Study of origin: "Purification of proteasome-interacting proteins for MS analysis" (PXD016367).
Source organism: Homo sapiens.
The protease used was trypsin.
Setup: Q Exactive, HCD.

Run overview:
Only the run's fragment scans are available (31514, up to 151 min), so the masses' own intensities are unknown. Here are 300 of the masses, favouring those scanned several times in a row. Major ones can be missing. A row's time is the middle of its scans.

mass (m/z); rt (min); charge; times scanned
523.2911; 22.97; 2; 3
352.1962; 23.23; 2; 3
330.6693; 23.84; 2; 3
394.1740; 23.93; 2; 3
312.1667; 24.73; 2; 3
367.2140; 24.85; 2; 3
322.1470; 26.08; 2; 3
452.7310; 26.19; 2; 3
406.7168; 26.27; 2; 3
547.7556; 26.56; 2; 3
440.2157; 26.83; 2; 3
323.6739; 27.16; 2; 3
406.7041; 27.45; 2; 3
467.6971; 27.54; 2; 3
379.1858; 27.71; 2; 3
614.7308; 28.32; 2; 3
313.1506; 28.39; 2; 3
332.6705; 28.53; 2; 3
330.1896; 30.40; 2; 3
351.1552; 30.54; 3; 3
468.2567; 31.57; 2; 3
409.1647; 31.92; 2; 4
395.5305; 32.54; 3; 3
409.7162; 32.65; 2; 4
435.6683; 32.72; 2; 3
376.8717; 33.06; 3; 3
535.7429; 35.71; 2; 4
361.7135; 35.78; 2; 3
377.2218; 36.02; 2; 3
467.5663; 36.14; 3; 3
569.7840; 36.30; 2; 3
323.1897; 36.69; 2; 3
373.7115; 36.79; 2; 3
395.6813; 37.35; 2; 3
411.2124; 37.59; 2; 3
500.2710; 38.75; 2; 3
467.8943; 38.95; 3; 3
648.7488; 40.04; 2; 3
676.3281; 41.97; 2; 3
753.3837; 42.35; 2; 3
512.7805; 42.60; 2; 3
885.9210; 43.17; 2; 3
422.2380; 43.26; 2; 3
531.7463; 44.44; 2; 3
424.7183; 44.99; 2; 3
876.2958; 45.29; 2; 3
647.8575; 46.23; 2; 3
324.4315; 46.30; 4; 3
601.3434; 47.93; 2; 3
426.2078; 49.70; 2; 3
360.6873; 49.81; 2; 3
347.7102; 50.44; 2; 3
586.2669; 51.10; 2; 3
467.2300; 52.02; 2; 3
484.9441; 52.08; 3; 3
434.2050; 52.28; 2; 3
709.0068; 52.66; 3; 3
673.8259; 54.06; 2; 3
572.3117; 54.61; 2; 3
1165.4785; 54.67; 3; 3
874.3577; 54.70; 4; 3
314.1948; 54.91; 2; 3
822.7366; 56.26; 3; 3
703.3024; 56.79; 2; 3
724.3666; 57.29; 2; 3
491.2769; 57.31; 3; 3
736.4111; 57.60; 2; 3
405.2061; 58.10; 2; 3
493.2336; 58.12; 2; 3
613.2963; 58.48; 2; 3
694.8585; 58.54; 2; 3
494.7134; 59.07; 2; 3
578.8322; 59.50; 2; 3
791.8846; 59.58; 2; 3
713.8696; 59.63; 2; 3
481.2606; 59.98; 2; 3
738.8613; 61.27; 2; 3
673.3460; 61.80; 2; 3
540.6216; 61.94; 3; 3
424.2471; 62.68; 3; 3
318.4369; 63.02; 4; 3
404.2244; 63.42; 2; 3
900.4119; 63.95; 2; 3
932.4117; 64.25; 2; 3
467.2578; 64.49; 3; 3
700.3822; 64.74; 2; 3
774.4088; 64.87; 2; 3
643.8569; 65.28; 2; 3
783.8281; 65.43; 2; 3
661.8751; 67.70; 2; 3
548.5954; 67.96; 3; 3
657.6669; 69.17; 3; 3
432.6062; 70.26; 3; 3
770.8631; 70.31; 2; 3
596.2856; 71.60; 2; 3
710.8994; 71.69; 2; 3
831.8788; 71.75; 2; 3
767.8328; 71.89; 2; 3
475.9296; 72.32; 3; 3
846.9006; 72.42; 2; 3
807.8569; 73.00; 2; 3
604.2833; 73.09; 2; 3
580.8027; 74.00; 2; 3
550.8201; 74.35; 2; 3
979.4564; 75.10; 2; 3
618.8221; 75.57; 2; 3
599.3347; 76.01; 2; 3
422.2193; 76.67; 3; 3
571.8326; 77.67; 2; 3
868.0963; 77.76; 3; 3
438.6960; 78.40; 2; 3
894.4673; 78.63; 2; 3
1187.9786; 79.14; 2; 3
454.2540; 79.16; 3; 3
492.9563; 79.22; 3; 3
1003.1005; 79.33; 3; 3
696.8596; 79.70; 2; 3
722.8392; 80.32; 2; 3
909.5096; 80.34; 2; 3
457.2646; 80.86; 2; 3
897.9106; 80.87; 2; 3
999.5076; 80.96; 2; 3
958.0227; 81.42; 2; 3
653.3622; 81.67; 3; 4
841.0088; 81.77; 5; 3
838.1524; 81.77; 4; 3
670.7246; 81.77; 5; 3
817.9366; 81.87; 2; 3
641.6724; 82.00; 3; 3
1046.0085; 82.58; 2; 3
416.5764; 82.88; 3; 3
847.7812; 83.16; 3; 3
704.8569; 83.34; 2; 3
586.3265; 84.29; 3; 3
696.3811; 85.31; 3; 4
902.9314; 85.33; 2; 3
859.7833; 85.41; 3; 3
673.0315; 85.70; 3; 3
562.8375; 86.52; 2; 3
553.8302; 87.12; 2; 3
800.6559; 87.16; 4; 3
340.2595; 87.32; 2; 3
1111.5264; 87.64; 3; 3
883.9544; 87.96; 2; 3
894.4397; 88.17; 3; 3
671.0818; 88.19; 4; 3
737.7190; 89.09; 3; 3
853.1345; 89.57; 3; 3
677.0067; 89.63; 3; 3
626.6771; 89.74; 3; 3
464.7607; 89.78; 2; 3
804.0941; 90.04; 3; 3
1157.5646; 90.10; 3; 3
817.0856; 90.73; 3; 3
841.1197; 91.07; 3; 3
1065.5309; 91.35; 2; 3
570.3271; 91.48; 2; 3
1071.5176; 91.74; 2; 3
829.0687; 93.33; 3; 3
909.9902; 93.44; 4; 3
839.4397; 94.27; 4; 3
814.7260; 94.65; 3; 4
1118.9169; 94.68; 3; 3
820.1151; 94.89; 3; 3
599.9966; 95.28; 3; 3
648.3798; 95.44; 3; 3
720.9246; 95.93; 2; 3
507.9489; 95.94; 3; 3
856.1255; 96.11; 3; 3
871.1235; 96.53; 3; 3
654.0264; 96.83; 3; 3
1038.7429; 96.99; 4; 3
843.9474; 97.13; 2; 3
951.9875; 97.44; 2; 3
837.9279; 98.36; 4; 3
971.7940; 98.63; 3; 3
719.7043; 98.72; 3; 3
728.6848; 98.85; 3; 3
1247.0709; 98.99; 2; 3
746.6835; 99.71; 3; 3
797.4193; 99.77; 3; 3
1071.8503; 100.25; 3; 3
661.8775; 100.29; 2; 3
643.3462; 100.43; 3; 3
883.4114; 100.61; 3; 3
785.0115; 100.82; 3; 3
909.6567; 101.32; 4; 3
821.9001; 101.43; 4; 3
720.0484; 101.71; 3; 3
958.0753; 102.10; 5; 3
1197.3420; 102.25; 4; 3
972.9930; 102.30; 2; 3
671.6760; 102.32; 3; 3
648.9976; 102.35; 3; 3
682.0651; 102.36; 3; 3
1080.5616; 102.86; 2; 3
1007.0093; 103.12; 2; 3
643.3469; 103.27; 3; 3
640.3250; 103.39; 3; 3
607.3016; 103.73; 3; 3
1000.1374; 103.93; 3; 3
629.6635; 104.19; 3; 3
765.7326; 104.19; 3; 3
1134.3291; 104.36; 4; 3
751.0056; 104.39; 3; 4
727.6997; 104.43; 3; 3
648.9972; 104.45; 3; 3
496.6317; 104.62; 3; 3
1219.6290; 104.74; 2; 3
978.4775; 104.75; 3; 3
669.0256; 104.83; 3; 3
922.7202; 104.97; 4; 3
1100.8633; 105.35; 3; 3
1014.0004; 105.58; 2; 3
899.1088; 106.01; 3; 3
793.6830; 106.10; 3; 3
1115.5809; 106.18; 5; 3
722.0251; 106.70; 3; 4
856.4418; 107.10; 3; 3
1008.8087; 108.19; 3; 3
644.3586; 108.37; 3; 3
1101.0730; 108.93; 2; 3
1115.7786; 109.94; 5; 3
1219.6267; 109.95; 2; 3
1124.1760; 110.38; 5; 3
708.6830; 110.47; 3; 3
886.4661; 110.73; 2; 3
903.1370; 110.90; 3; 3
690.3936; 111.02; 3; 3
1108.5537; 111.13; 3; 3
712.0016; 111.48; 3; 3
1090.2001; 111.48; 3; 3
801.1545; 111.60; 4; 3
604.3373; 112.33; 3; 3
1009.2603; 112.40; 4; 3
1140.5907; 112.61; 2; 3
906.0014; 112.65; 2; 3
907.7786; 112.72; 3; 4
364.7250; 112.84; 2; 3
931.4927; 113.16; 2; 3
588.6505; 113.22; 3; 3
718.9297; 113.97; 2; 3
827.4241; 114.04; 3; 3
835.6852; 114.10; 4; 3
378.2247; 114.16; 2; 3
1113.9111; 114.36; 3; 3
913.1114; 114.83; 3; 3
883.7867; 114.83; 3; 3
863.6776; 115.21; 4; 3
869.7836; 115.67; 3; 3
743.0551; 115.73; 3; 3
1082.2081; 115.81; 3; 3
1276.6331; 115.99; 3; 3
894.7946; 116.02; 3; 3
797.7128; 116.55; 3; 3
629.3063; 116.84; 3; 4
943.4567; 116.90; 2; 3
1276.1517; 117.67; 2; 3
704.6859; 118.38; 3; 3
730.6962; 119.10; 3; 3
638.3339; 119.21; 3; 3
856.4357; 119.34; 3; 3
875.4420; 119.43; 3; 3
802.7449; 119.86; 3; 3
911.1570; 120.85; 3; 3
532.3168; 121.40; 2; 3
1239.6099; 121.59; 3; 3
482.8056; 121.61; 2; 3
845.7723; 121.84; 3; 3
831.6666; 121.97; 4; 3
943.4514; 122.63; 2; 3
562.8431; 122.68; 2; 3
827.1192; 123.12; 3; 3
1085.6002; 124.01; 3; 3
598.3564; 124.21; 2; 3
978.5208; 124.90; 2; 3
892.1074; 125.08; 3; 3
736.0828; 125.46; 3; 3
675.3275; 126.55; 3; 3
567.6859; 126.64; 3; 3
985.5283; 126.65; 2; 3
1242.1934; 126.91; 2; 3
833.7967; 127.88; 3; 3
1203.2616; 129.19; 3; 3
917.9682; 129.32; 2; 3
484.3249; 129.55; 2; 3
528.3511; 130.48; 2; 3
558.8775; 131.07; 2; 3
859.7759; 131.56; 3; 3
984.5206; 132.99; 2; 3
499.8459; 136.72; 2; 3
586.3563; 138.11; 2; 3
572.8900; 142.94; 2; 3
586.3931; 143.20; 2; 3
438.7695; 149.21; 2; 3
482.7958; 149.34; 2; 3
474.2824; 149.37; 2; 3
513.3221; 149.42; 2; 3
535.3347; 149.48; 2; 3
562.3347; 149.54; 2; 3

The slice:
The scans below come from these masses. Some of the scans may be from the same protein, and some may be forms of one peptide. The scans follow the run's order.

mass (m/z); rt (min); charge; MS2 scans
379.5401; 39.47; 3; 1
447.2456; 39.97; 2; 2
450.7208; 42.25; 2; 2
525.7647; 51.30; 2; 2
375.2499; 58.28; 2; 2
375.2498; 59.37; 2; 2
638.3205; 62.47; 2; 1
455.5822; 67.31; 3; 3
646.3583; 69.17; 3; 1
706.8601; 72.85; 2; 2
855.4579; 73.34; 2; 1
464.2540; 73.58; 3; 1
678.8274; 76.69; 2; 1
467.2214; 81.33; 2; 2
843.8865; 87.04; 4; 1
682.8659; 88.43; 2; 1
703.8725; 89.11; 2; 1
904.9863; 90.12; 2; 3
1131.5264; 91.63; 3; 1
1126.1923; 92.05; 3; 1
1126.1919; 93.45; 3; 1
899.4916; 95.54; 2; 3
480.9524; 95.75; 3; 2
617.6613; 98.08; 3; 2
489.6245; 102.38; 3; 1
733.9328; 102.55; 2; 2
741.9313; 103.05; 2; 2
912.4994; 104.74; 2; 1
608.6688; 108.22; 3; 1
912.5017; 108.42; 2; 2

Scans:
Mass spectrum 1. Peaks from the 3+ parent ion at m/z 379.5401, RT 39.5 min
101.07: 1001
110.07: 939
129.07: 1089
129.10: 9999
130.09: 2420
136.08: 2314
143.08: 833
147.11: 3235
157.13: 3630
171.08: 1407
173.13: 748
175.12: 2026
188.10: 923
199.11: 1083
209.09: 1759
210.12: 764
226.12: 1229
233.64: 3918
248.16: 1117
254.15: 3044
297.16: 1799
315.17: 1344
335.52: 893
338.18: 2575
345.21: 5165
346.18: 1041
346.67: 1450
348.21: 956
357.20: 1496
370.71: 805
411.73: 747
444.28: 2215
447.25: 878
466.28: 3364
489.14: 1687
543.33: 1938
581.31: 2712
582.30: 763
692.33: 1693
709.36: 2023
Labelled peaks: 147.11 y(1) +K, 466.28 y(3) +YR, 233.64 y(3)(2+), 581.31 y(4) +D, 709.36 y(5) +Q, 411.73 y(6)(2+) +L, 447.25 y(7)(2+) +A, 315.17 b(3) +DKA, 129.10 y(1)-18, 130.09 y(1)-17, 692.33 y(5)-17, 346.18 y(5)-18(2+), 346.67 y(5)-17(2+), 226.12 b(2)-18, 297.16 b(3)-18, 101.07 immonium Q, 136.08 immonium Y
Match: DKALQDYRK
P(correct): 99%
Other possibilities: n/a

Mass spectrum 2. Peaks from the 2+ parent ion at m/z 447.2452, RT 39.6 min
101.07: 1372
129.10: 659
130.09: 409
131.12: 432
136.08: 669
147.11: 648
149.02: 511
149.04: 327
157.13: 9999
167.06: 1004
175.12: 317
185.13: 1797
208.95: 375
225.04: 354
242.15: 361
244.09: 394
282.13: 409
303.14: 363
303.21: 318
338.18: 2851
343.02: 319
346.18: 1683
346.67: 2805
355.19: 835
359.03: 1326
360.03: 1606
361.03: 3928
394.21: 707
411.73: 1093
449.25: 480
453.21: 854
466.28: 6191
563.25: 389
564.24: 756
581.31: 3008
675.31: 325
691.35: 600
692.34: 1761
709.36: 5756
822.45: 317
Compared with scan 1, this peptide measures about 243.12 Da lighter. Shared peaks include that scan's y(1), y(3), y(4), y(5) and y(6)(2+).
Labelled peaks: 147.11 y(1) +K, 303.21 y(2) +R, 466.28 y(3) +Y, 581.31 y(4) +D, 709.36 y(5) +Q, 355.19 y(5)(2+), 822.45 y(6) +L, 411.73 y(6)(2+), 185.13 b(2) +AL, 129.10 y(1)-18, 130.09 y(1)-17, 449.25 y(3)-17, 691.35 y(5)-18, 692.34 y(5)-17, 346.18 y(5)-18(2+), 346.67 y(5)-17(2+), 157.13 a(2), 242.15 internal LQ, 244.09 internal QD, 101.07 immonium Q, 136.08 immonium Y
Match: ALQDYRK
P(correct): 99%
Other possibilities: n/a

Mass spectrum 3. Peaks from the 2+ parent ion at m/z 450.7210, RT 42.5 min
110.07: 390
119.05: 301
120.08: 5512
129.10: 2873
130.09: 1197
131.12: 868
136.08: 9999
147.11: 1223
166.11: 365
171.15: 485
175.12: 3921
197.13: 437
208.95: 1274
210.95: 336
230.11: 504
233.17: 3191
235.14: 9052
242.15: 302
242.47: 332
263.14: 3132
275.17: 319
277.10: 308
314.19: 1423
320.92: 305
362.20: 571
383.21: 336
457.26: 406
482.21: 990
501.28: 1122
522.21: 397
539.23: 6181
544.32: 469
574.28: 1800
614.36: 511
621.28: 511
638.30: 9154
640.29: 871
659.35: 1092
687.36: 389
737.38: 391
Labelled peaks: 175.12 y(1) +R, 482.21 y(3) +C(triox)R, 539.23 y(4) +G, 638.30 y(5) +V, 737.38 y(6) +V, 263.14 b(2) +YV, 362.20 b(3) +V, 314.19 y(2)-17, 522.21 y(4)-17, 621.28 y(5)-17, 235.14 a(2), 136.08 immonium Y
Match: YVVGC(triox)RR
P(correct): 90%
Other possibilities: n/a

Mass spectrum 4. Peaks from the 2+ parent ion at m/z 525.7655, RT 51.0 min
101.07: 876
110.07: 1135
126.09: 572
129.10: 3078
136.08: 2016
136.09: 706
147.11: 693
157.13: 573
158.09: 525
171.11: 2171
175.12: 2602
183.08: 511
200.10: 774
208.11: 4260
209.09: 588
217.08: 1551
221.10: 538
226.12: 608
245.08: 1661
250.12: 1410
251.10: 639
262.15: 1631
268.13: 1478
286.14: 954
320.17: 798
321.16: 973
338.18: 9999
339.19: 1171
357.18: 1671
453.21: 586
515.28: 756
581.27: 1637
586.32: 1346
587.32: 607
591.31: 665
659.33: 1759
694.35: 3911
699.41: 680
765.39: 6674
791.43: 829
Labelled peaks: 175.12 y(1) +R, 338.18 y(2) +Y, 453.21 y(3) +D, 581.27 y(4) +Q, 694.35 y(5) +L, 765.39 y(6) +A, 286.14 b(2) +(ac)-DK, 357.18 b(3) +A, 158.09 y(1)-17, 320.17 y(2)-18, 321.16 y(2)-17, 268.13 b(2)-18, 101.07 immonium Q, 136.08 immonium Y
Match: (ac)-DKALQDYR
P(correct): 90%
Other possibilities: n/a

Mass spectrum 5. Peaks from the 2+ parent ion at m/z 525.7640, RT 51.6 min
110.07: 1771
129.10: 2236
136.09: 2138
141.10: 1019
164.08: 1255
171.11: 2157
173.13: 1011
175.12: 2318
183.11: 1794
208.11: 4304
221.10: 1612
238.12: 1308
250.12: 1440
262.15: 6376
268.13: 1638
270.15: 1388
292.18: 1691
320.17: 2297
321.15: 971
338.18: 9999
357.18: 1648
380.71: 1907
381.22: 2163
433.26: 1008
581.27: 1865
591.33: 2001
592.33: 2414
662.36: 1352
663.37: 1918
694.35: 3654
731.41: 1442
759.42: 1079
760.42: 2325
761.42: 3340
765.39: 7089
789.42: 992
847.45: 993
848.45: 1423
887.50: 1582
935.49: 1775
Same precursor as scan 4. The peaks in common include that scan's b(3), y(1), y(2), y(4), y(5) and y(6).
Labelled peaks: 175.12 y(1) +R, 338.18 y(2) +Y, 581.27 y(4) +QD, 694.35 y(5) +L, 765.39 y(6) +A, 357.18 b(3) +(ac)-DKA, 320.17 y(2)-18, 321.15 y(2)-17, 268.13 b(2)-18
Match: (ac)-DKALQDYR
P(correct): 90%
Other possibilities: n/a

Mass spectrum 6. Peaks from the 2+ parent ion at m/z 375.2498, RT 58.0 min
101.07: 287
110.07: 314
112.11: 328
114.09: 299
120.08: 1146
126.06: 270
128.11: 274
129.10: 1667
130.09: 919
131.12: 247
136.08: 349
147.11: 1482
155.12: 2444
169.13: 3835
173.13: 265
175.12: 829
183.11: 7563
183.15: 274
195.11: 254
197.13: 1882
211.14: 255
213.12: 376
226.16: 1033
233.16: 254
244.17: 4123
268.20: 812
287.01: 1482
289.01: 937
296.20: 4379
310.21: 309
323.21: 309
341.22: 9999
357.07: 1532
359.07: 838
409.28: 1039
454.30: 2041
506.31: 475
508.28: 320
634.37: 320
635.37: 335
Labelled peaks: 147.11 y(1) +K, 244.17 y(2) +P, 341.22 y(3) +P, 454.30 y(4) +I, 183.11 b(2) +(+26)-VG, 296.20 b(3) +I, 409.28 b(4) +I, 129.10 y(1)-18, 130.09 y(1)-17, 226.16 y(2)-18, 323.21 y(3)-18, 155.12 a(2), 268.20 a(3), 183.15 internal IP-28, 195.11 internal PP, 211.14 internal IP
Match: (+26)-VGIIPPK
P(correct): 90%
Other possibilities: n/a

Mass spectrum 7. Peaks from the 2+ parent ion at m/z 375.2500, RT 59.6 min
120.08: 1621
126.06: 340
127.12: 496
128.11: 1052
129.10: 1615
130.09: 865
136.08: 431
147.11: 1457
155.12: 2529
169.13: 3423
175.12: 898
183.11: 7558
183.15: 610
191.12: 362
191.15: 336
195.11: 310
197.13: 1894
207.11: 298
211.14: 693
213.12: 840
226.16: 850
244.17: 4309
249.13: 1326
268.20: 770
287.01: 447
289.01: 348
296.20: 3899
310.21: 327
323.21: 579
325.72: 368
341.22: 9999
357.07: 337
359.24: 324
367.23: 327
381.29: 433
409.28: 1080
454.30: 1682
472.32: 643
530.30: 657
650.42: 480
Labelled peaks: -
Match: no confident match

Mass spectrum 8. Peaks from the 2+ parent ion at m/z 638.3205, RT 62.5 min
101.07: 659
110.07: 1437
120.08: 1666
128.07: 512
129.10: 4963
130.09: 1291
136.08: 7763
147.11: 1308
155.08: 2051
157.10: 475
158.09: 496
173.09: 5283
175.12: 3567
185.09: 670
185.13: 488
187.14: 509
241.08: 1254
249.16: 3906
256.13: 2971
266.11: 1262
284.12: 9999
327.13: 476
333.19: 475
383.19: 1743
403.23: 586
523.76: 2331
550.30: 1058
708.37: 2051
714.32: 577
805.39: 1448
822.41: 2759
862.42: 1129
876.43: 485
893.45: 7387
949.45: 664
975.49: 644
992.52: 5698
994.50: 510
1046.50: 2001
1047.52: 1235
Labelled peaks: 175.12 y(1) +R, 403.23 y(3) +VE, 550.30 y(4) +F, 708.37 y(6) +SA, 822.41 y(7) +N, 893.45 y(8) +A, 992.52 y(9) +V, 284.12 b(2) +(+26)-EQ, 383.19 b(3) +V, 158.09 y(1)-17, 805.39 y(7)-17, 876.43 y(8)-17, 975.49 y(9)-17, 266.11 b(2)-18, 128.07 a(1), 256.13 a(2), 101.07 immonium Q, 120.08 immonium F
Match: (+26)-EQVANSAFVER
P(correct): 90%
Other possibilities: n/a

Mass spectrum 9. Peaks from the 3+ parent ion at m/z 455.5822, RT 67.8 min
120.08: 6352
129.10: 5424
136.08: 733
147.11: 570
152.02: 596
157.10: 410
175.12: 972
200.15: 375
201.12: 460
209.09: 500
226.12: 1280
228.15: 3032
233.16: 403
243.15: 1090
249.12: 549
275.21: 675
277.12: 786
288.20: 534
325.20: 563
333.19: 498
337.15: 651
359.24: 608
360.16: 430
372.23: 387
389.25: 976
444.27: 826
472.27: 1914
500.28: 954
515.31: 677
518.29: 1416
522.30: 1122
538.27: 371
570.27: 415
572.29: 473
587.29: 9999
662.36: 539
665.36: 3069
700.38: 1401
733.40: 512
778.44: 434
Labelled peaks: 147.11 y(1) +K, 275.21 y(2) +K, 389.25 y(3) +N, 518.29 y(4) +E, 665.36 y(5) +F, 333.19 y(5)(2+), 778.44 y(6) +L, 228.15 b(2) +RA, 325.20 b(3) +P, 472.27 b(4) +F, 587.29 b(5) +D, 700.38 b(6) +L, 129.10 y(1)-18, 372.23 y(3)-17, 500.28 y(4)-18, 570.27 b(5)-17, 200.15 a(2), 444.27 a(4), 243.15 internal NK, 249.12 internal FE-28, 277.12 internal FE, 360.16 internal PFD, 120.08 immonium F
Match: RAPFDLFENKK
P(correct): 99%
Other possibilities: n/a

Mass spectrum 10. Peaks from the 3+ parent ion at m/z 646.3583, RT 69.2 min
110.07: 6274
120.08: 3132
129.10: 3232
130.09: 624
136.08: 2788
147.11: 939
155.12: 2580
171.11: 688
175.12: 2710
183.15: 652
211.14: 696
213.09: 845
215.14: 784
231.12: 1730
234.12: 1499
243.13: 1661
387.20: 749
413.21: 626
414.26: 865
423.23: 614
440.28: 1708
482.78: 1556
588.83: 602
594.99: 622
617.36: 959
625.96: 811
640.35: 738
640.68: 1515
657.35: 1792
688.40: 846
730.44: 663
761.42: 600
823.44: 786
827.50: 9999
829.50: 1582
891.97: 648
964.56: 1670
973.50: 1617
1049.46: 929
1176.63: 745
Labelled peaks: 175.12 y(1) +R, 617.36 y(5), 730.44 y(6) +I, 827.50 y(7) +P, 414.26 y(7)(2+), 964.56 y(8) +H, 482.78 y(8)(2+), 1176.63 y(10) +PD, 588.83 y(10)(2+), 823.44 y(14)(2+), 891.97 y(15)(2+) +H, 594.99 y(15)(3+), 155.12 b(1) +(+26)-K, 761.42 b(6), 973.50 b(8) +PD, 640.35 precursor-18(3+), 640.68 precursor-17(3+), 183.15 internal PI-28, 211.14 internal PI, 213.09 internal PD, 215.14 internal TL, 243.13 internal LE, 110.07 immonium H
Match: (+26)-KHLEINPDHPIVETLR
P(correct): 85%
Other possibilities: n/a

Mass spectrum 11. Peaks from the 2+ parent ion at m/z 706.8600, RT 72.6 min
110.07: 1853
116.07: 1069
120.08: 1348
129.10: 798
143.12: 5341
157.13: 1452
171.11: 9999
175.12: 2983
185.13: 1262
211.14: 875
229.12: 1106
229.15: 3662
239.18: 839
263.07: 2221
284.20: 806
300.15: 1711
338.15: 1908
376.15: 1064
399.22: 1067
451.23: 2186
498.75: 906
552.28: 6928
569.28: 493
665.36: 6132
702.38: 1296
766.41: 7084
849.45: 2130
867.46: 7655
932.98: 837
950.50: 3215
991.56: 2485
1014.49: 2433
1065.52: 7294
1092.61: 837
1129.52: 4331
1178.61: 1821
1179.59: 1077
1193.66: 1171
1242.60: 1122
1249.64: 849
Labelled peaks: 175.12 y(1) +R, 338.15 y(2) +M(diox), 451.23 y(3) +I, 552.28 y(4) +T, 665.36 y(5) +L, 766.41 y(6) +T, 867.46 y(7) +T, 1014.49 y(8) +M(ox), 1129.52 y(9) +D, 1242.60 y(10) +L, 171.11 b(2) +VA, 284.20 b(3) +L, 399.22 b(4) +D, 849.45 y(7)-18, 950.50 y(8)-64, 498.75 y(8)-18(2+), 1065.52 y(9)-64, 1178.61 y(10)-64, 1249.64 y(11)-64, 143.12 a(2), 157.13 internal AL-28, 185.13 internal AL, 229.12 internal LD, 263.07 internal DM(ox), 300.15 internal ALD, 376.15 internal LDM(ox)
Match: VALDM(ox)TTLTIM(diox)R
P(correct): 90%
Other possibilities: n/a

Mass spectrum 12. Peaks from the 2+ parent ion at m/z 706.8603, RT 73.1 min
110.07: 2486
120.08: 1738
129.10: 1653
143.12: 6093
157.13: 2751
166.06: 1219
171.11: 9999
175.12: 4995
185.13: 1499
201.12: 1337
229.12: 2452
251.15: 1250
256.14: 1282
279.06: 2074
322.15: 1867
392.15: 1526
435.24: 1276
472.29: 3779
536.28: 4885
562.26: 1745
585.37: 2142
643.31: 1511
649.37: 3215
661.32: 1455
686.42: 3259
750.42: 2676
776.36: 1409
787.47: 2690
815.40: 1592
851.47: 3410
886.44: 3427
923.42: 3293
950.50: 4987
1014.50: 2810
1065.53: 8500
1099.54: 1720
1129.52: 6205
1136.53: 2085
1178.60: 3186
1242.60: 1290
The same precursor as scan 11. A modification may sit on another residue here, which would move the fragments between the two sites. Recurring here: scan 11's b(2), y(1), y(8), y(9) and y(10).
Labelled peaks: 175.12 y(1) +R, 322.15 y(2) +M(ox), 435.24 y(3) +I, 536.28 y(4) +T, 649.37 y(5) +L, 750.42 y(6) +T, 851.47 y(7) +T, 1014.50 y(8) +M(diox), 1129.52 y(9) +D, 1242.60 y(10) +L, 171.11 b(2) +VA, 562.26 b(5) +LDM(diox), 472.29 y(4)-64, 585.37 y(5)-64, 686.42 y(6)-64, 787.47 y(7)-64, 950.50 y(8)-64, 1065.53 y(9)-64, 1178.60 y(10)-64, 143.12 a(2), 157.13 internal AL-28, 185.13 internal AL, 201.12 internal LD-28, 229.12 internal LD, 279.06 internal DM(diox), 392.15 internal LDM(diox)
Match: VALDM(diox)TTLTIM(ox)R
P(correct): 90%
Other possibilities: n/a

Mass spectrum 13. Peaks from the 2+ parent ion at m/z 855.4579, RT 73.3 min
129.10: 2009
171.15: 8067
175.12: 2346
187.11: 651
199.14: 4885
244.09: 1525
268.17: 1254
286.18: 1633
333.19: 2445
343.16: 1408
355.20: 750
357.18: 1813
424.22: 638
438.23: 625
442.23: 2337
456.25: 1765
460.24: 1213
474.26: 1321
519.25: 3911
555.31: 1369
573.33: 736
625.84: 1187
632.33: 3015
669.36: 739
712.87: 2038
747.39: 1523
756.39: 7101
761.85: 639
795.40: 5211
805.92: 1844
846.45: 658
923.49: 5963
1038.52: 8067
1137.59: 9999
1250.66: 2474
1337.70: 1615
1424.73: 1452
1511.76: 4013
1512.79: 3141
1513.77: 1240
Labelled peaks: 175.12 y(1) +R, 333.19 y(3) +SA, 519.25 y(5) +GE, 632.33 y(6) +I, 795.40 y(7) +Y, 923.49 y(8) +K, 1038.52 y(9) +D, 1137.59 y(10) +V, 1250.66 y(11) +I, 625.84 y(11)(2+), 1337.70 y(12) +S, 669.36 y(12)(2+), 1424.73 y(13) +S, 712.87 y(13)(2+), 1511.76 y(14) +S, 756.39 y(14)(2+), 805.92 y(15)(2+) +V, 199.14 b(2) +VV, 286.18 b(3) +S, 460.24 b(5) +SS, 573.33 b(6) +I, 747.39 y(14)-18(2+), 268.17 b(3)-18, 355.20 b(4)-18, 442.23 b(5)-18, 555.31 b(6)-18, 171.15 a(2), 846.45 precursor-18(2+), 187.11 internal VS
Match: VVSSSIVDKYIGESAR
P(correct): 99%
Other possibilities: n/a

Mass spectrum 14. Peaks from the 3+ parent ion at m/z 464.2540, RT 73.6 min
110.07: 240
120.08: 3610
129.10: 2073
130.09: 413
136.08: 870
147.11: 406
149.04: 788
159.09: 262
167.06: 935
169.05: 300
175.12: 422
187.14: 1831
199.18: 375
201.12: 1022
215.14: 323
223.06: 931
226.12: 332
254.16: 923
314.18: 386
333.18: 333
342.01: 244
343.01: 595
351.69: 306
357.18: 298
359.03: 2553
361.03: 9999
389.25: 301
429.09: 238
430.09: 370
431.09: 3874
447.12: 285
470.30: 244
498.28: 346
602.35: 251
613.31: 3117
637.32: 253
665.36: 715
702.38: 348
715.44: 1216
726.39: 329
Compared with scan 9, this peptide measures about 26.02 Da heavier. The peaks in common include scan 9's y(1), y(3), y(5) and y(5)(2+). Shifted by that mass: scan 9's b(2) to 254.16, b(4) to 498.28, b(5) to 613.31, b(6) to 726.39.
Labelled peaks: 147.11 y(1) +K, 389.25 y(3) +NK, 665.36 y(5) +FE, 333.18 y(5)(2+), 254.16 b(2) +(+26)-RA, 498.28 b(4) +PF, 613.31 b(5) +D, 726.39 b(6) +L, 129.10 y(1)-18, 130.09 y(1)-17, 120.08 immonium F
Match: (+26)-RAPFDLFENKK
P(correct): 80%
Other possibilities: n/a

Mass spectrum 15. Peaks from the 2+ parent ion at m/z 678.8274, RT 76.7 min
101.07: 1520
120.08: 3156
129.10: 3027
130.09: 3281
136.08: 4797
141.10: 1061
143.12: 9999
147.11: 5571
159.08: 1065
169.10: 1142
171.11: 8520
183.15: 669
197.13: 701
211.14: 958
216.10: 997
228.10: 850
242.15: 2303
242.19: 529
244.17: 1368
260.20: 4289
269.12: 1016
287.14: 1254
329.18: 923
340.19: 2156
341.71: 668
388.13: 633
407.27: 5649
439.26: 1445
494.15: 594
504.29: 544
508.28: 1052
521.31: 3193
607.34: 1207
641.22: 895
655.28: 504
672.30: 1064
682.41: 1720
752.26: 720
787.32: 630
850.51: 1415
Labelled peaks: 147.11 y(1) +K, 260.20 y(2) +L, 407.27 y(3) +F, 521.31 y(4) +N, 672.30 y(5) +C(triox), 787.32 y(6) +D, 171.11 b(2) +AV, 242.15 b(3) +A, 329.18 b(4) +S, 129.10 y(1)-18, 130.09 y(1)-17, 242.19 y(2)-18, 655.28 y(5)-17, 143.12 a(2), 159.08 internal AS, 216.10 internal SQ, 269.12 internal ASQ-18, 287.14 internal ASQ, 494.15 internal LDC(triox)N, 101.07 immonium Q, 120.08 immonium F
Match: AVASQLDC(triox)NFLK
P(correct): 90%
Other possibilities: n/a

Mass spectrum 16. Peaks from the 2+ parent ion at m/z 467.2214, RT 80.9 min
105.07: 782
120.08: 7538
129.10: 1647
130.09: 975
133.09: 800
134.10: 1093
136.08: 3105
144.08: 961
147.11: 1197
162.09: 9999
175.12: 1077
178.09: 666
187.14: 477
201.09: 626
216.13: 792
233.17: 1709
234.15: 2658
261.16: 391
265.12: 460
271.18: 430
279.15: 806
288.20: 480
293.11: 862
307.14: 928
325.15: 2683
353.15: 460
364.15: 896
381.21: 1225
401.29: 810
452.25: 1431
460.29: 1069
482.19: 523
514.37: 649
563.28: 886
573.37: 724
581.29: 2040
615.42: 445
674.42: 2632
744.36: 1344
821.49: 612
Labelled peaks: 147.11 y(1) +K, 234.15 y(2) +S, 381.21 y(3) +F, 452.25 y(4) +A, 581.29 y(5) +E, 744.36 y(6) +Y, 353.15 b(2) +(ac)-FY, 482.19 b(3) +E, 129.10 y(1)-18, 130.09 y(1)-17, 216.13 y(2)-18, 563.28 y(5)-18, 162.09 a(1), 325.15 a(2), 201.09 internal EA, 265.12 internal YE-28, 293.11 internal YE, 364.15 internal YEA, 120.08 immonium F, 136.08 immonium Y
Match: (ac)-FYEAFSK
P(correct): 85%
Other possibilities: n/a

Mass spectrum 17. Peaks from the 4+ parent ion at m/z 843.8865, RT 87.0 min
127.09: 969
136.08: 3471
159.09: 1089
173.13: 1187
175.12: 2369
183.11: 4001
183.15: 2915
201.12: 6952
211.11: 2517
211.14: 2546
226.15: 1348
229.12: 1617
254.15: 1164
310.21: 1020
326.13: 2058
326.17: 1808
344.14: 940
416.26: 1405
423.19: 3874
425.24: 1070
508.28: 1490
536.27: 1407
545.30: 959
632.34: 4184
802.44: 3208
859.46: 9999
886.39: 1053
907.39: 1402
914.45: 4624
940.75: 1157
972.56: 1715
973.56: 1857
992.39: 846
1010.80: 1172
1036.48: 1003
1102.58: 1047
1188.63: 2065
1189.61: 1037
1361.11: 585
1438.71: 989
Labelled peaks: 175.12 y(1) +R, 416.26 y(3) +QI, 545.30 y(4) +E, 632.34 y(5) +S, 802.44 y(7) +GL, 859.46 y(8) +G, 972.56 y(9) +I, 1188.63 y(11) +SE, 1438.71 y(13) +SY, 1036.48 y(19)(2+), 907.39 y(24)(3+), 229.12 b(2) +EV, 344.14 b(3) +D, 211.11 b(2)-18, 326.13 b(3)-18, 423.19 b(4)-18, 536.27 b(5)-18, 201.12 a(2), 183.15 internal PL-28, 211.14 internal PL, 310.21 internal PLV, 326.17 internal DPL, 425.24 internal VDPL, 136.08 immonium Y, 973.56 y(9) M+1
Match: EVDPLVYNM(ox)SHEDPGNVSYSEIGGLSEQIR with a sodium ion in place of a proton (+21.982 Da) (unlocalised)
P(correct): 30%
Other possibilities: EVDPLVYNMSHEDP(ox)GNVSYSEIGGLSEQIR plus a sodium ion in place of a proton (+21.982 Da), site not determined [10%]
Same sequence; the site is what is uncertain.

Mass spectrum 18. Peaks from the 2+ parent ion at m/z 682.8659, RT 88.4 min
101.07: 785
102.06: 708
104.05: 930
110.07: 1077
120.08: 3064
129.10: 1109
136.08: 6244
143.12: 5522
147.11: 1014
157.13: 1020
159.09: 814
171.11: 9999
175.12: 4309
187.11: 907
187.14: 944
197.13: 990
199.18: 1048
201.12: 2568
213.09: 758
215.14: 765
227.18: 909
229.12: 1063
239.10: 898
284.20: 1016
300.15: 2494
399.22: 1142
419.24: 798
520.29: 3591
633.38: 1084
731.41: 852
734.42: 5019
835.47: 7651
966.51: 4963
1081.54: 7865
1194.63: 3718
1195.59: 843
Against scan 11, the neutral mass is about 47.99 Da lighter. Recurring here: scan 11's b(2), b(3), b(4) and y(1). Moved by the same mass: that scan's y(8) to 966.51, y(9) to 1081.54, y(10) to 1194.63.
Labelled peaks: 175.12 y(1) +R, 419.24 y(3) +IM, 520.29 y(4) +T, 633.38 y(5) +L, 734.42 y(6) +T, 835.47 y(7) +T, 966.51 y(8) +M, 1081.54 y(9) +D, 1194.63 y(10) +L, 171.11 b(2) +VA, 284.20 b(3) +L, 399.22 b(4) +D, 143.12 a(2), 187.14 internal TL-28, 197.13 internal TL-18, 201.12 internal LD-28, 215.14 internal TL, 229.12 internal LD, 300.15 internal ALD, 104.05 immonium M
Match: VALDMTTLTIMR
P(correct): 99%
Other possibilities: n/a

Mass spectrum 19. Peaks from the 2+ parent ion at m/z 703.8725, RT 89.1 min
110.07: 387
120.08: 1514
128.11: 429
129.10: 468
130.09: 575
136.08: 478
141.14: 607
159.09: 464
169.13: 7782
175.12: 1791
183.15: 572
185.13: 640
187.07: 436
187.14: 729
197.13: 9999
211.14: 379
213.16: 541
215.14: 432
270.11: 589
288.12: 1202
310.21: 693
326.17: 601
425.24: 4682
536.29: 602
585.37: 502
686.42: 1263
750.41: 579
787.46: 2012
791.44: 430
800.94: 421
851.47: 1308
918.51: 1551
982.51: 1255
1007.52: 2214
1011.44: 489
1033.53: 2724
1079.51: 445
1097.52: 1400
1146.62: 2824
Compared with scan 12, this peptide measures about 5.98 Da lighter. Shared peaks include that scan's y(1), y(4), y(6) and y(7).
Labelled peaks: 175.12 y(1) +R, 536.29 y(4) +TIM(ox), 750.41 y(6) +TL, 851.47 y(7) +T, 982.51 y(8) +M, 197.13 b(2) +(+26)-VA, 310.21 b(3) +L, 425.24 b(4) +D, 585.37 y(5)-64, 686.42 y(6)-64, 918.51 y(8)-64, 1033.53 y(9)-64, 1146.62 y(10)-64, 169.13 a(2), 185.13 internal AL, 187.14 internal TL-28, 215.14 internal TL
Match: (+26)-VALDMTTLTIM(ox)R
P(correct): 90%
Other possibilities: n/a

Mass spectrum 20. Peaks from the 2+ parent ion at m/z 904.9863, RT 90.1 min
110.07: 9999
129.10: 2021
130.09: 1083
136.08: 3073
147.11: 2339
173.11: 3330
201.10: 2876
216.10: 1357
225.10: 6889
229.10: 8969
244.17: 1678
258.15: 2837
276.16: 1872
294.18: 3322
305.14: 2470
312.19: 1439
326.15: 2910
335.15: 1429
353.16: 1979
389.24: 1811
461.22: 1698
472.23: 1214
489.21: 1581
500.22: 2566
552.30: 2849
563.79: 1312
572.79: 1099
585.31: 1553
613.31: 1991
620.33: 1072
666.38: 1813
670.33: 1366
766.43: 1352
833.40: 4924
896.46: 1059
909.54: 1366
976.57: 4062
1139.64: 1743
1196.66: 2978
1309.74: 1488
Labelled peaks: 147.11 y(1) +K, 276.16 y(2) +E, 389.24 y(3) +L, 552.30 y(4) +Y, 766.43 y(6) +TL, 976.57 y(8) +PI, 1139.64 y(9) +Y, 1196.66 y(10) +G, 1309.74 y(11) +I, 225.10 b(2) +HS, 353.16 b(3) +Q, 500.22 b(4) +F, 613.31 b(5) +I, 670.33 b(6) +G, 833.40 b(7) +Y, 572.79 b(10)(2+) +PIT, 129.10 y(1)-18, 130.09 y(1)-17, 258.15 y(2)-18, 335.15 b(3)-18, 563.79 b(10)-18(2+), 620.33 b(11)-18(2+), 472.23 a(4), 585.31 a(5), 896.46 precursor-17(2+), 216.10 internal SQ, 294.18 internal PIT-18, 312.19 internal PIT, 110.07 immonium H, 136.08 immonium Y
Match: HSQFIGYPITLYLEK
P(correct): 50%
Other possibilities: HSQFLGYPITLYLEK [50%]
Mass alone cannot separate the I and L versions.

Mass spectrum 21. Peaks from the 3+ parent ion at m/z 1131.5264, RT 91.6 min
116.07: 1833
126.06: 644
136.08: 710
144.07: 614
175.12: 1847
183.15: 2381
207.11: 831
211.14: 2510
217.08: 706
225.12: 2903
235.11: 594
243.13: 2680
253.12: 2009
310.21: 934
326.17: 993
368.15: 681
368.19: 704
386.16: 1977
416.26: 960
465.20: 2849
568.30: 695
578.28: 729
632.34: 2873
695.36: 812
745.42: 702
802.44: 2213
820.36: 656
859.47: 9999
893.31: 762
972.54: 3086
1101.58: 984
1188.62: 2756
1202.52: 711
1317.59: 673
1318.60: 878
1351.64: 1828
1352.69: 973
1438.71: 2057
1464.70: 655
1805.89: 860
Labelled peaks: 175.12 y(1) +R, 416.26 y(3) +QI, 632.34 y(5) +SE, 745.42 y(6) +L, 802.44 y(7) +G, 859.47 y(8) +G, 972.54 y(9) +I, 1101.58 y(10) +E, 1188.62 y(11) +S, 1438.71 y(13) +SY, 1805.89 y(17), 386.16 b(3) +(ac)-EVD, 695.36 b(6) +PLV, 253.12 b(2)-18, 368.15 b(3)-18, 465.20 b(4)-18, 578.28 b(5)-18, 144.07 a(1), 243.13 a(2), 183.15 internal PL-28, 211.14 internal PL, 217.08 internal SE, 310.21 internal PLV, 326.17 internal DPL, 368.19 internal PGNV, 136.08 immonium Y
Match: (ac)-EVDPLVYNM(ox)SHEDPGNVSYSEIGGLSEQIR
P(correct): 25%
Other possibilities: n/a

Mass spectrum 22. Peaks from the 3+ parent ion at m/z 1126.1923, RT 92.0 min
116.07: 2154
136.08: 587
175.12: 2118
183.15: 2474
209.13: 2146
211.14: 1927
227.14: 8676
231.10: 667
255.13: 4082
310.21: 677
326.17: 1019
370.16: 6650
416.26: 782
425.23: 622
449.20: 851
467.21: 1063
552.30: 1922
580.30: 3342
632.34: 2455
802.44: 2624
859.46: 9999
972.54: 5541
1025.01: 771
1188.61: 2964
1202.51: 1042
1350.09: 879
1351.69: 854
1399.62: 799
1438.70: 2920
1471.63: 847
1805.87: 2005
Labelled peaks: 175.12 y(1) +R, 416.26 y(3) +QI, 632.34 y(5) +SE, 802.44 y(7) +GL, 859.46 y(8) +G, 972.54 y(9) +I, 1188.61 y(11) +SE, 1351.69 y(12) +Y, 1438.70 y(13) +S, 255.13 b(2) +(+26)-EV, 370.16 b(3) +D, 467.21 b(4) +P, 580.30 b(5) +L, 449.20 b(4)-18, 227.14 a(2), 552.30 a(5), 183.15 internal PL-28, 211.14 internal PL, 310.21 internal PLV, 326.17 internal DPL, 136.08 immonium Y
Match: (+26)-EVDPLVYNM(ox)SHEDPGNVSYSEIGGLSEQIR
P(correct): 30%
Other possibilities: (+26)-EVDPLVYNMSHEDP(ox)GNVSYSEIGGLSEQIR [10%]
Same sequence; the site is what is uncertain.

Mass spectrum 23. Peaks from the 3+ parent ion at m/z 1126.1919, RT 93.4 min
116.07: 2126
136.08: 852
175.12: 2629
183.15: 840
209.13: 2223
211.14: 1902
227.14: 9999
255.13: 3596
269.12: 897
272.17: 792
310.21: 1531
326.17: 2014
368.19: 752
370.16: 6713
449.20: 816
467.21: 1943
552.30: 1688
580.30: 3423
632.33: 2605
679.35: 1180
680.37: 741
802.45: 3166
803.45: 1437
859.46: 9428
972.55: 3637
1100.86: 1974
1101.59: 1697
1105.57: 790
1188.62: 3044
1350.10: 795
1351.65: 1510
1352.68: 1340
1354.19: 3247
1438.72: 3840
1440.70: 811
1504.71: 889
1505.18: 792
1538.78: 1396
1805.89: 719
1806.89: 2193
Labelled peaks: 175.12 y(1) +R, 632.33 y(5), 802.45 y(7) +GL, 859.46 y(8) +G, 972.55 y(9) +I, 1101.59 y(10) +E, 1188.62 y(11) +S, 1438.72 y(13) +SY, 1805.89 y(17), 255.13 b(2) +(+26)-EV, 370.16 b(3) +D, 467.21 b(4) +P, 580.30 b(5) +L, 679.35 b(6) +V, 449.20 b(4)-18, 227.14 a(2), 552.30 a(5), 183.15 internal PL-28, 211.14 internal PL, 269.12 internal PGN, 310.21 internal PLV, 326.17 internal DPL, 368.19 internal PGNV, 136.08 immonium Y
Match: (+26)-EVDPLVYNM(ox)SHEDPGNVSYSEIGGLSEQIR
P(correct): 35%
Other possibilities: n/a

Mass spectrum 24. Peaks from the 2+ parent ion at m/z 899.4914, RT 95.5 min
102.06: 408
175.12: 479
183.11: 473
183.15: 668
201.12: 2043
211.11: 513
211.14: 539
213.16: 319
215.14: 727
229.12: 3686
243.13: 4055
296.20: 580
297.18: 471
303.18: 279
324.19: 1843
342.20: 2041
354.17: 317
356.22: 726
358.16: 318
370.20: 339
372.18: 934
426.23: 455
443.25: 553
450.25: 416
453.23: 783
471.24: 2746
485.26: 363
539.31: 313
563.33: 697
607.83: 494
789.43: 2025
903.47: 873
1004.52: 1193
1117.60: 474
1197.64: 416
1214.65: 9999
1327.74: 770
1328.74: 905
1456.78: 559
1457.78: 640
Labelled peaks: 175.12 y(1) +R, 303.18 y(2) +Q, 450.25 y(3) +F, 563.33 y(4) +L, 789.43 y(6) +PE, 903.47 y(7) +N, 1004.52 y(8) +T, 1117.60 y(9) +L, 1214.65 y(10) +P, 607.83 y(10)(2+), 1327.74 y(11) +L, 1456.78 y(12) +E, 229.12 b(2) +EV, 342.20 b(3) +I, 471.24 b(4) +E, 1197.64 y(10)-17, 211.11 b(2)-18, 324.19 b(3)-18, 453.23 b(4)-18, 102.06 a(1), 201.12 a(2), 443.25 a(4), 183.15 internal LP-28, 211.14 internal LP, 213.16 internal VI, 215.14 internal LT, 243.13 internal IE, 356.22 internal IEL, 426.23 internal PLTN, 1328.74 y(11) M+1, 1457.78 y(12) M+1
Match: EVIELPLTNPELFQR
P(correct): 99%
Other possibilities: n/a

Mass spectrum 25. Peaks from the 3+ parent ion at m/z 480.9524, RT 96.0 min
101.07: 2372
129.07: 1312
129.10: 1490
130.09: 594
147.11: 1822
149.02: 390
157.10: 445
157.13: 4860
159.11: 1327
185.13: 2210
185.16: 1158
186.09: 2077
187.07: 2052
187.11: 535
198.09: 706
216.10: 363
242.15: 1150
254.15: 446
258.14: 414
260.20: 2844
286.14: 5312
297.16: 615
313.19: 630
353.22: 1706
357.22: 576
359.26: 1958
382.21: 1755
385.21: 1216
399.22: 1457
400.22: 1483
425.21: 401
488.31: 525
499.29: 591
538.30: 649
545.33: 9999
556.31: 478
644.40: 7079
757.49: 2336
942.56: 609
Labelled peaks: 147.11 y(1) +K, 260.20 y(2) +L, 359.26 y(3) +V, 488.31 y(4) +E, 545.33 y(5) +G, 644.40 y(6) +V, 757.49 y(7) +I, 942.56 y(9) +GQ, 185.13 b(2) +AL, 313.19 b(3) +Q, 400.22 b(4) +S, 499.29 b(5) +V, 556.31 b(6) +G, 129.10 y(1)-18, 130.09 y(1)-17, 382.21 b(4)-18, 538.30 b(6)-18, 157.13 a(2), 157.10 internal VG, 159.11 internal SV-28, 186.09 internal GQ, 187.07 internal GE, 187.11 internal SV, 198.09 internal QS-18, 216.10 internal QS, 242.15 internal LQ, 286.14 internal VGE, 385.21 internal VGEV, 399.22 internal IVGE, 101.07 immonium Q
Match: ALQSVGQIVGEVLK
P(correct): 99%
Other possibilities: n/a

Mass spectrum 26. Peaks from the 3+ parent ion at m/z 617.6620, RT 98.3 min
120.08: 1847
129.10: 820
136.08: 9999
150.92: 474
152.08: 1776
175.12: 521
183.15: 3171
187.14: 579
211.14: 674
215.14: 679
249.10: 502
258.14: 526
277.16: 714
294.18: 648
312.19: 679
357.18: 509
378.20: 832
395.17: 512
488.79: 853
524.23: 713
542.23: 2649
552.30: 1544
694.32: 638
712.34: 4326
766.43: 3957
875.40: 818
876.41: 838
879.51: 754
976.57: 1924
Labelled peaks: 552.30 y(4), 766.43 y(6) +TL, 879.51 y(7) +I, 976.57 y(8) +P, 488.79 y(8)(2+), 395.17 b(3) +(ac)-HSQ, 542.23 b(4) +F, 712.34 b(6) +IG, 875.40 b(7) +Y, 129.10 y(1)-18, 258.14 y(2)-18, 249.10 b(2)-18, 524.23 b(4)-18, 694.32 b(6)-18, 152.08 a(1), 183.15 internal PI-28, 187.14 internal IT-28, 211.14 internal PI, 215.14 internal IT, 294.18 internal PIT-18, 312.19 internal PIT, 378.20 internal TLY, 120.08 immonium F, 136.08 immonium Y
Match: (ac)-HSQFIGYPITLYLEK
P(correct): 85%
Other possibilities: n/a

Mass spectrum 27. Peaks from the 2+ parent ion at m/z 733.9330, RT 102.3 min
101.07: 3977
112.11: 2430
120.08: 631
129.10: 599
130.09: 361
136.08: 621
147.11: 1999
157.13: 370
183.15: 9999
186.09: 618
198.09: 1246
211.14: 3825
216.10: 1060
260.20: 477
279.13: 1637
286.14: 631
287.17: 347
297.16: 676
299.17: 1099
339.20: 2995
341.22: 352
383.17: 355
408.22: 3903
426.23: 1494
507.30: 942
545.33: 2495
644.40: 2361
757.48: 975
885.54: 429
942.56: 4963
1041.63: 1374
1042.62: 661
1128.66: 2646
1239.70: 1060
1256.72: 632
Relative to scan 25, the neutral mass is about 26.02 Da heavier. Recurring here: that scan's y(1), y(2), y(5), y(6), y(7) and y(9). Shifted by that mass: that scan's b(2) to 211.14, b(3) to 339.20, b(4) to 426.23.
Labelled peaks: 147.11 y(1) +K, 260.20 y(2) +L, 545.33 y(5) +GEV, 644.40 y(6) +V, 757.48 y(7) +I, 885.54 y(8) +Q, 942.56 y(9) +G, 1041.63 y(10) +V, 1128.66 y(11) +S, 1256.72 y(12) +Q, 211.14 b(2) +(+26)-AL, 339.20 b(3) +Q, 426.23 b(4) +S, 129.10 y(1)-18, 130.09 y(1)-17, 1239.70 y(12)-17, 408.22 b(4)-18, 507.30 b(5)-18, 183.15 a(2), 186.09 internal GQ, 198.09 internal QS-18, 216.10 internal QS, 286.14 internal VGE, 299.17 internal GQI, 341.22 internal QIV, 101.07 immonium Q
Match: (+26)-ALQSVGQIVGEVLK
P(correct): 85%
Other possibilities: n/a

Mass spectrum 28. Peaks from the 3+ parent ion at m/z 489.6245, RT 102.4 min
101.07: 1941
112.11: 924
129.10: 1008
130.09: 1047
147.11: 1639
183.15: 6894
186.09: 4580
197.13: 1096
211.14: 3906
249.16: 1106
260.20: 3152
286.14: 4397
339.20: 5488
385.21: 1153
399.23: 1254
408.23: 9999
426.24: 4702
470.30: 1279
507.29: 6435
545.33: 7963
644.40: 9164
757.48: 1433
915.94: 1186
The same neutral mass as scan 27, at another charge and at about the same time. Recurring here: that scan's b(2), b(3), b(4), y(1), y(2), y(5), y(6) and y(7).
Labelled peaks: 147.11 y(1) +K, 260.20 y(2) +L, 545.33 y(5) +GEV, 644.40 y(6) +V, 757.48 y(7) +I, 211.14 b(2) +(+26)-AL, 339.20 b(3) +Q, 426.24 b(4) +S, 129.10 y(1)-18, 130.09 y(1)-17, 470.30 y(4)-18, 408.23 b(4)-18, 507.29 b(5)-18, 183.15 a(2), 186.09 internal GQ, 286.14 internal VGE, 385.21 internal VGEV, 101.07 immonium Q
Match: (+26)-ALQSVGQIVGEVLK
P(correct): 90%
Other possibilities: n/a

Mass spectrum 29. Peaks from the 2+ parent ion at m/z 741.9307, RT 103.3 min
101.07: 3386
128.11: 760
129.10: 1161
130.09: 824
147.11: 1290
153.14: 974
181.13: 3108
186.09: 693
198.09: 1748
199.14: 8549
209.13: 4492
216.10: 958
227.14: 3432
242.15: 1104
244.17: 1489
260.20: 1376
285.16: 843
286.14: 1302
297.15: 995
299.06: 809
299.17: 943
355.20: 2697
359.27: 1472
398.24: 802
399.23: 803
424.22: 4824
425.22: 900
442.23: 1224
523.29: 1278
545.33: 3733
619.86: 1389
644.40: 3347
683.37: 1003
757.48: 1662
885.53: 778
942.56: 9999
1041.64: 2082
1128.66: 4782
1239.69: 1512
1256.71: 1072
Against scan 25, the neutral mass is about 42.01 Da heavier. Recurring here: scan 25's y(1), y(2), y(3), y(5), y(6), y(7) and y(9). Moved by the same mass: scan 25's b(2) to 227.14, b(3) to 355.20, b(4) to 442.23.
Labelled peaks: 147.11 y(1) +K, 260.20 y(2) +L, 359.27 y(3) +V, 545.33 y(5) +GE, 644.40 y(6) +V, 757.48 y(7) +I, 885.53 y(8) +Q, 942.56 y(9) +G, 1041.64 y(10) +V, 1128.66 y(11) +S, 1256.71 y(12) +Q, 227.14 b(2) +(ac)-AL, 355.20 b(3) +Q, 442.23 b(4) +S, 129.10 y(1)-18, 130.09 y(1)-17, 1239.69 y(12)-17, 619.86 y(12)-18(2+), 209.13 b(2)-18, 424.22 b(4)-18, 523.29 b(5)-18, 199.14 a(2), 186.09 internal GQ, 198.09 internal QS-18, 216.10 internal QS, 242.15 internal LQ, 285.16 internal VGQ, 286.14 internal VGE, 299.17 internal GQI, 398.24 internal VGQI, 399.23 internal IVGE, 101.07 immonium Q
Match: (ac)-ALQSVGQIVGEVLK
P(correct): 85%
Other possibilities: n/a

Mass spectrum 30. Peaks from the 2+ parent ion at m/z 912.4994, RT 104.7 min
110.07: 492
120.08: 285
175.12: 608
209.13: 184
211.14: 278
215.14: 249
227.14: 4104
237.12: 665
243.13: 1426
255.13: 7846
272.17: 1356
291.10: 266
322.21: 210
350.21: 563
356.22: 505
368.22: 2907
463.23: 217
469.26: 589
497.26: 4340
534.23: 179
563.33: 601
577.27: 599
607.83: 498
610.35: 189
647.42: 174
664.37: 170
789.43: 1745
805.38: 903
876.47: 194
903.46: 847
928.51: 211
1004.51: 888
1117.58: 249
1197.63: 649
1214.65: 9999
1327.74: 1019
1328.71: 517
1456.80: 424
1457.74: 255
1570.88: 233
Relative to scan 24, the neutral mass is about 26.02 Da heavier. Recurring here: scan 24's y(6), y(7), y(8), y(9), y(10), y(10)(2+), y(11) and y(12). Moved by the same mass: that scan's b(2) to 255.13, b(3) to 368.22, b(4) to 497.26.
Labelled peaks: 175.12 y(1) +R, 563.33 y(4) +LFQ, 789.43 y(6) +PE, 903.46 y(7) +N, 1004.51 y(8) +T, 1117.58 y(9) +L, 1214.65 y(10) +P, 607.83 y(10)(2+), 1327.74 y(11) +L, 664.37 y(11)(2+), 1456.80 y(12) +E, 255.13 b(2) +(+26)-EV, 368.22 b(3) +I, 497.26 b(4) +E, 610.35 b(5) +L, 1197.63 y(10)-17, 237.12 b(2)-18, 350.21 b(3)-18, 227.14 a(2), 469.26 a(4), 211.14 internal LP, 215.14 internal LT, 243.13 internal IE, 356.22 internal IEL, 120.08 immonium F
Match: (+26)-EVIELPLTNPELFQR
P(correct): 85%
Other possibilities: n/a

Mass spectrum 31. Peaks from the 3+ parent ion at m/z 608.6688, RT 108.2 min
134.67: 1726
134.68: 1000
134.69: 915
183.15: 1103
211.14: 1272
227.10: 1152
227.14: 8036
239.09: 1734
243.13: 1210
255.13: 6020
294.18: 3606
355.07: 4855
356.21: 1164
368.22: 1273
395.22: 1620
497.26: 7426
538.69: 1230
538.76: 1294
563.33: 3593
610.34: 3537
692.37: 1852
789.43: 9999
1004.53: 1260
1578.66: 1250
The same neutral mass as scan 30, at another charge, but 3 min later. The peaks in common include that scan's b(2), b(3), b(4), b(5), y(4) and y(6).
Labelled peaks: 563.33 y(4), 692.37 y(5) +E, 789.43 y(6) +P, 395.22 y(6)(2+), 1004.53 y(8) +TN, 255.13 b(2) +(+26)-EV, 368.22 b(3) +I, 497.26 b(4) +E, 610.34 b(5) +L, 227.14 a(2), 183.15 internal LP-28, 211.14 internal LP, 227.10 internal PE, 243.13 internal IE
Match: (+26)-EVIELPLTNPELFQR
P(correct): 90%
Other possibilities: n/a

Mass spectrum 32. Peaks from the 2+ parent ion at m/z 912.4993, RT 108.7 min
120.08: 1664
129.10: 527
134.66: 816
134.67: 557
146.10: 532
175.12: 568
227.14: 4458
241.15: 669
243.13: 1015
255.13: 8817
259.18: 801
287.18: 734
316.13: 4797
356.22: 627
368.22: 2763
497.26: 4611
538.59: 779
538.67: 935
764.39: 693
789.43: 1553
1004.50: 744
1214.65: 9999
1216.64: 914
Same precursor as scan 30, but 4 min later. Recurring here: that scan's b(2), b(3), b(4), y(1), y(6) and y(10).
Labelled peaks: 175.12 y(1) +R, 789.43 y(6), 1214.65 y(10), 255.13 b(2) +(+26)-EV, 368.22 b(3) +I, 497.26 b(4) +E, 227.14 a(2), 243.13 internal IE, 356.22 internal IEL, 120.08 immonium F
Match: (+26)-EVIELPLTNPELFQR
P(correct): 90%
Other possibilities: n/a

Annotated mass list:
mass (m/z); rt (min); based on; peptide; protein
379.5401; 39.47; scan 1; DKALQDYRK; PSMC6
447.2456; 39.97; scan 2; ALQDYRK; PSMC6
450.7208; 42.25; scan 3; YVVGC(triox)RR; PSMC6
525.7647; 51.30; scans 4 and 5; (ac)-DKALQDYR; PSMC6
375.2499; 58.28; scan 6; (+26)-VGIIPPK; PSMC6
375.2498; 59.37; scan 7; unknown; -
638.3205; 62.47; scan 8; (+26)-EQVANSAFVER; HSP90AB1 (or a close relative)
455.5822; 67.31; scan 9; RAPFDLFENKK; HSP90AB1 (or a close relative)
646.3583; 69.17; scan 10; (+26)-KHLEINPDHPIVETLR; HSP90AB1
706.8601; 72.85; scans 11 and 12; VALDM(diox)TTLTIM(ox)R; PSMC6
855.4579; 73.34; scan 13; VVSSSIVDKYIGESAR; PSMC6
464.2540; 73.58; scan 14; (+26)-RAPFDLFENKK (uncertain); HSP90AB1 (or a close relative), if the peptide is right
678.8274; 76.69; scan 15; AVASQLDC(triox)NFLK; PSMC6
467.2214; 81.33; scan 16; (ac)-FYEAFSK; HSP90AB1
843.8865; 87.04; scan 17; EVDPLVYNM(ox)SHEDPGNVSYSEIGGLSEQIR with a sodium ion in place of a proton (+21.982 Da) (unlocalised) (only a guess); PSMC6, if the peptide is right
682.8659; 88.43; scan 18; VALDMTTLTIMR; PSMC6
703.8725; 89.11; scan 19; (+26)-VALDMTTLTIM(ox)R; PSMC6
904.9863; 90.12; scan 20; HSQFIGYPITLYLEK (I or L uncertain); HSP90AB1 (or a close relative)
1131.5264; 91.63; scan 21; (ac)-EVDPLVYNM(ox)SHEDPGNVSYSEIGGLSEQIR (only a guess); PSMC6, if the peptide is right
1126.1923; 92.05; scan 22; (+26)-EVDPLVYNM(ox)SHEDPGNVSYSEIGGLSEQIR (only a guess); PSMC6, if the peptide is right
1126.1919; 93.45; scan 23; (+26)-EVDPLVYNM(ox)SHEDPGNVSYSEIGGLSEQIR (only a guess); PSMC6, if the peptide is right
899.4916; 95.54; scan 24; EVIELPLTNPELFQR; PSMC6
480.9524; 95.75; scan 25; ALQSVGQIVGEVLK; PSMC6
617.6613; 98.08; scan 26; (ac)-HSQFIGYPITLYLEK; HSP90AB1 (or a close relative)
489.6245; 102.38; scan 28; (+26)-ALQSVGQIVGEVLK; PSMC6
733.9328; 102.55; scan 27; (+26)-ALQSVGQIVGEVLK; PSMC6
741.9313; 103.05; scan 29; (ac)-ALQSVGQIVGEVLK; PSMC6
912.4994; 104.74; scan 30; (+26)-EVIELPLTNPELFQR; PSMC6
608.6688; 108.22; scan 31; (+26)-EVIELPLTNPELFQR; PSMC6
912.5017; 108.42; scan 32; (+26)-EVIELPLTNPELFQR; PSMC6

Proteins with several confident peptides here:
- Scans 1, 2, 3, 4, 5, 6, 11, 12, 13, 15, 18, 19, 24, 25, 27, 28, 29, 30, 31 and 32: 10 peptides of 26S proteasome regulatory subunit 10B (PSMC6, P62333). These scans cover residues 6-14, 49-62, 79-85, 98-109, 147-168 and 186-213 of its 389 residues. Scans 17, 21, 22 and 23 may belong here too.
- Scans 8, 9, 10, 16, 20 and 26: 5 peptides of Heat shock protein HSP 90-beta (HSP90AB1, P08238). These scans cover residues 205-219, 338-348, 429-435, 492-502 and 624-639 of its 724 residues. 3 of the peptides could also come from a close relative. Scan 14 may belong here too.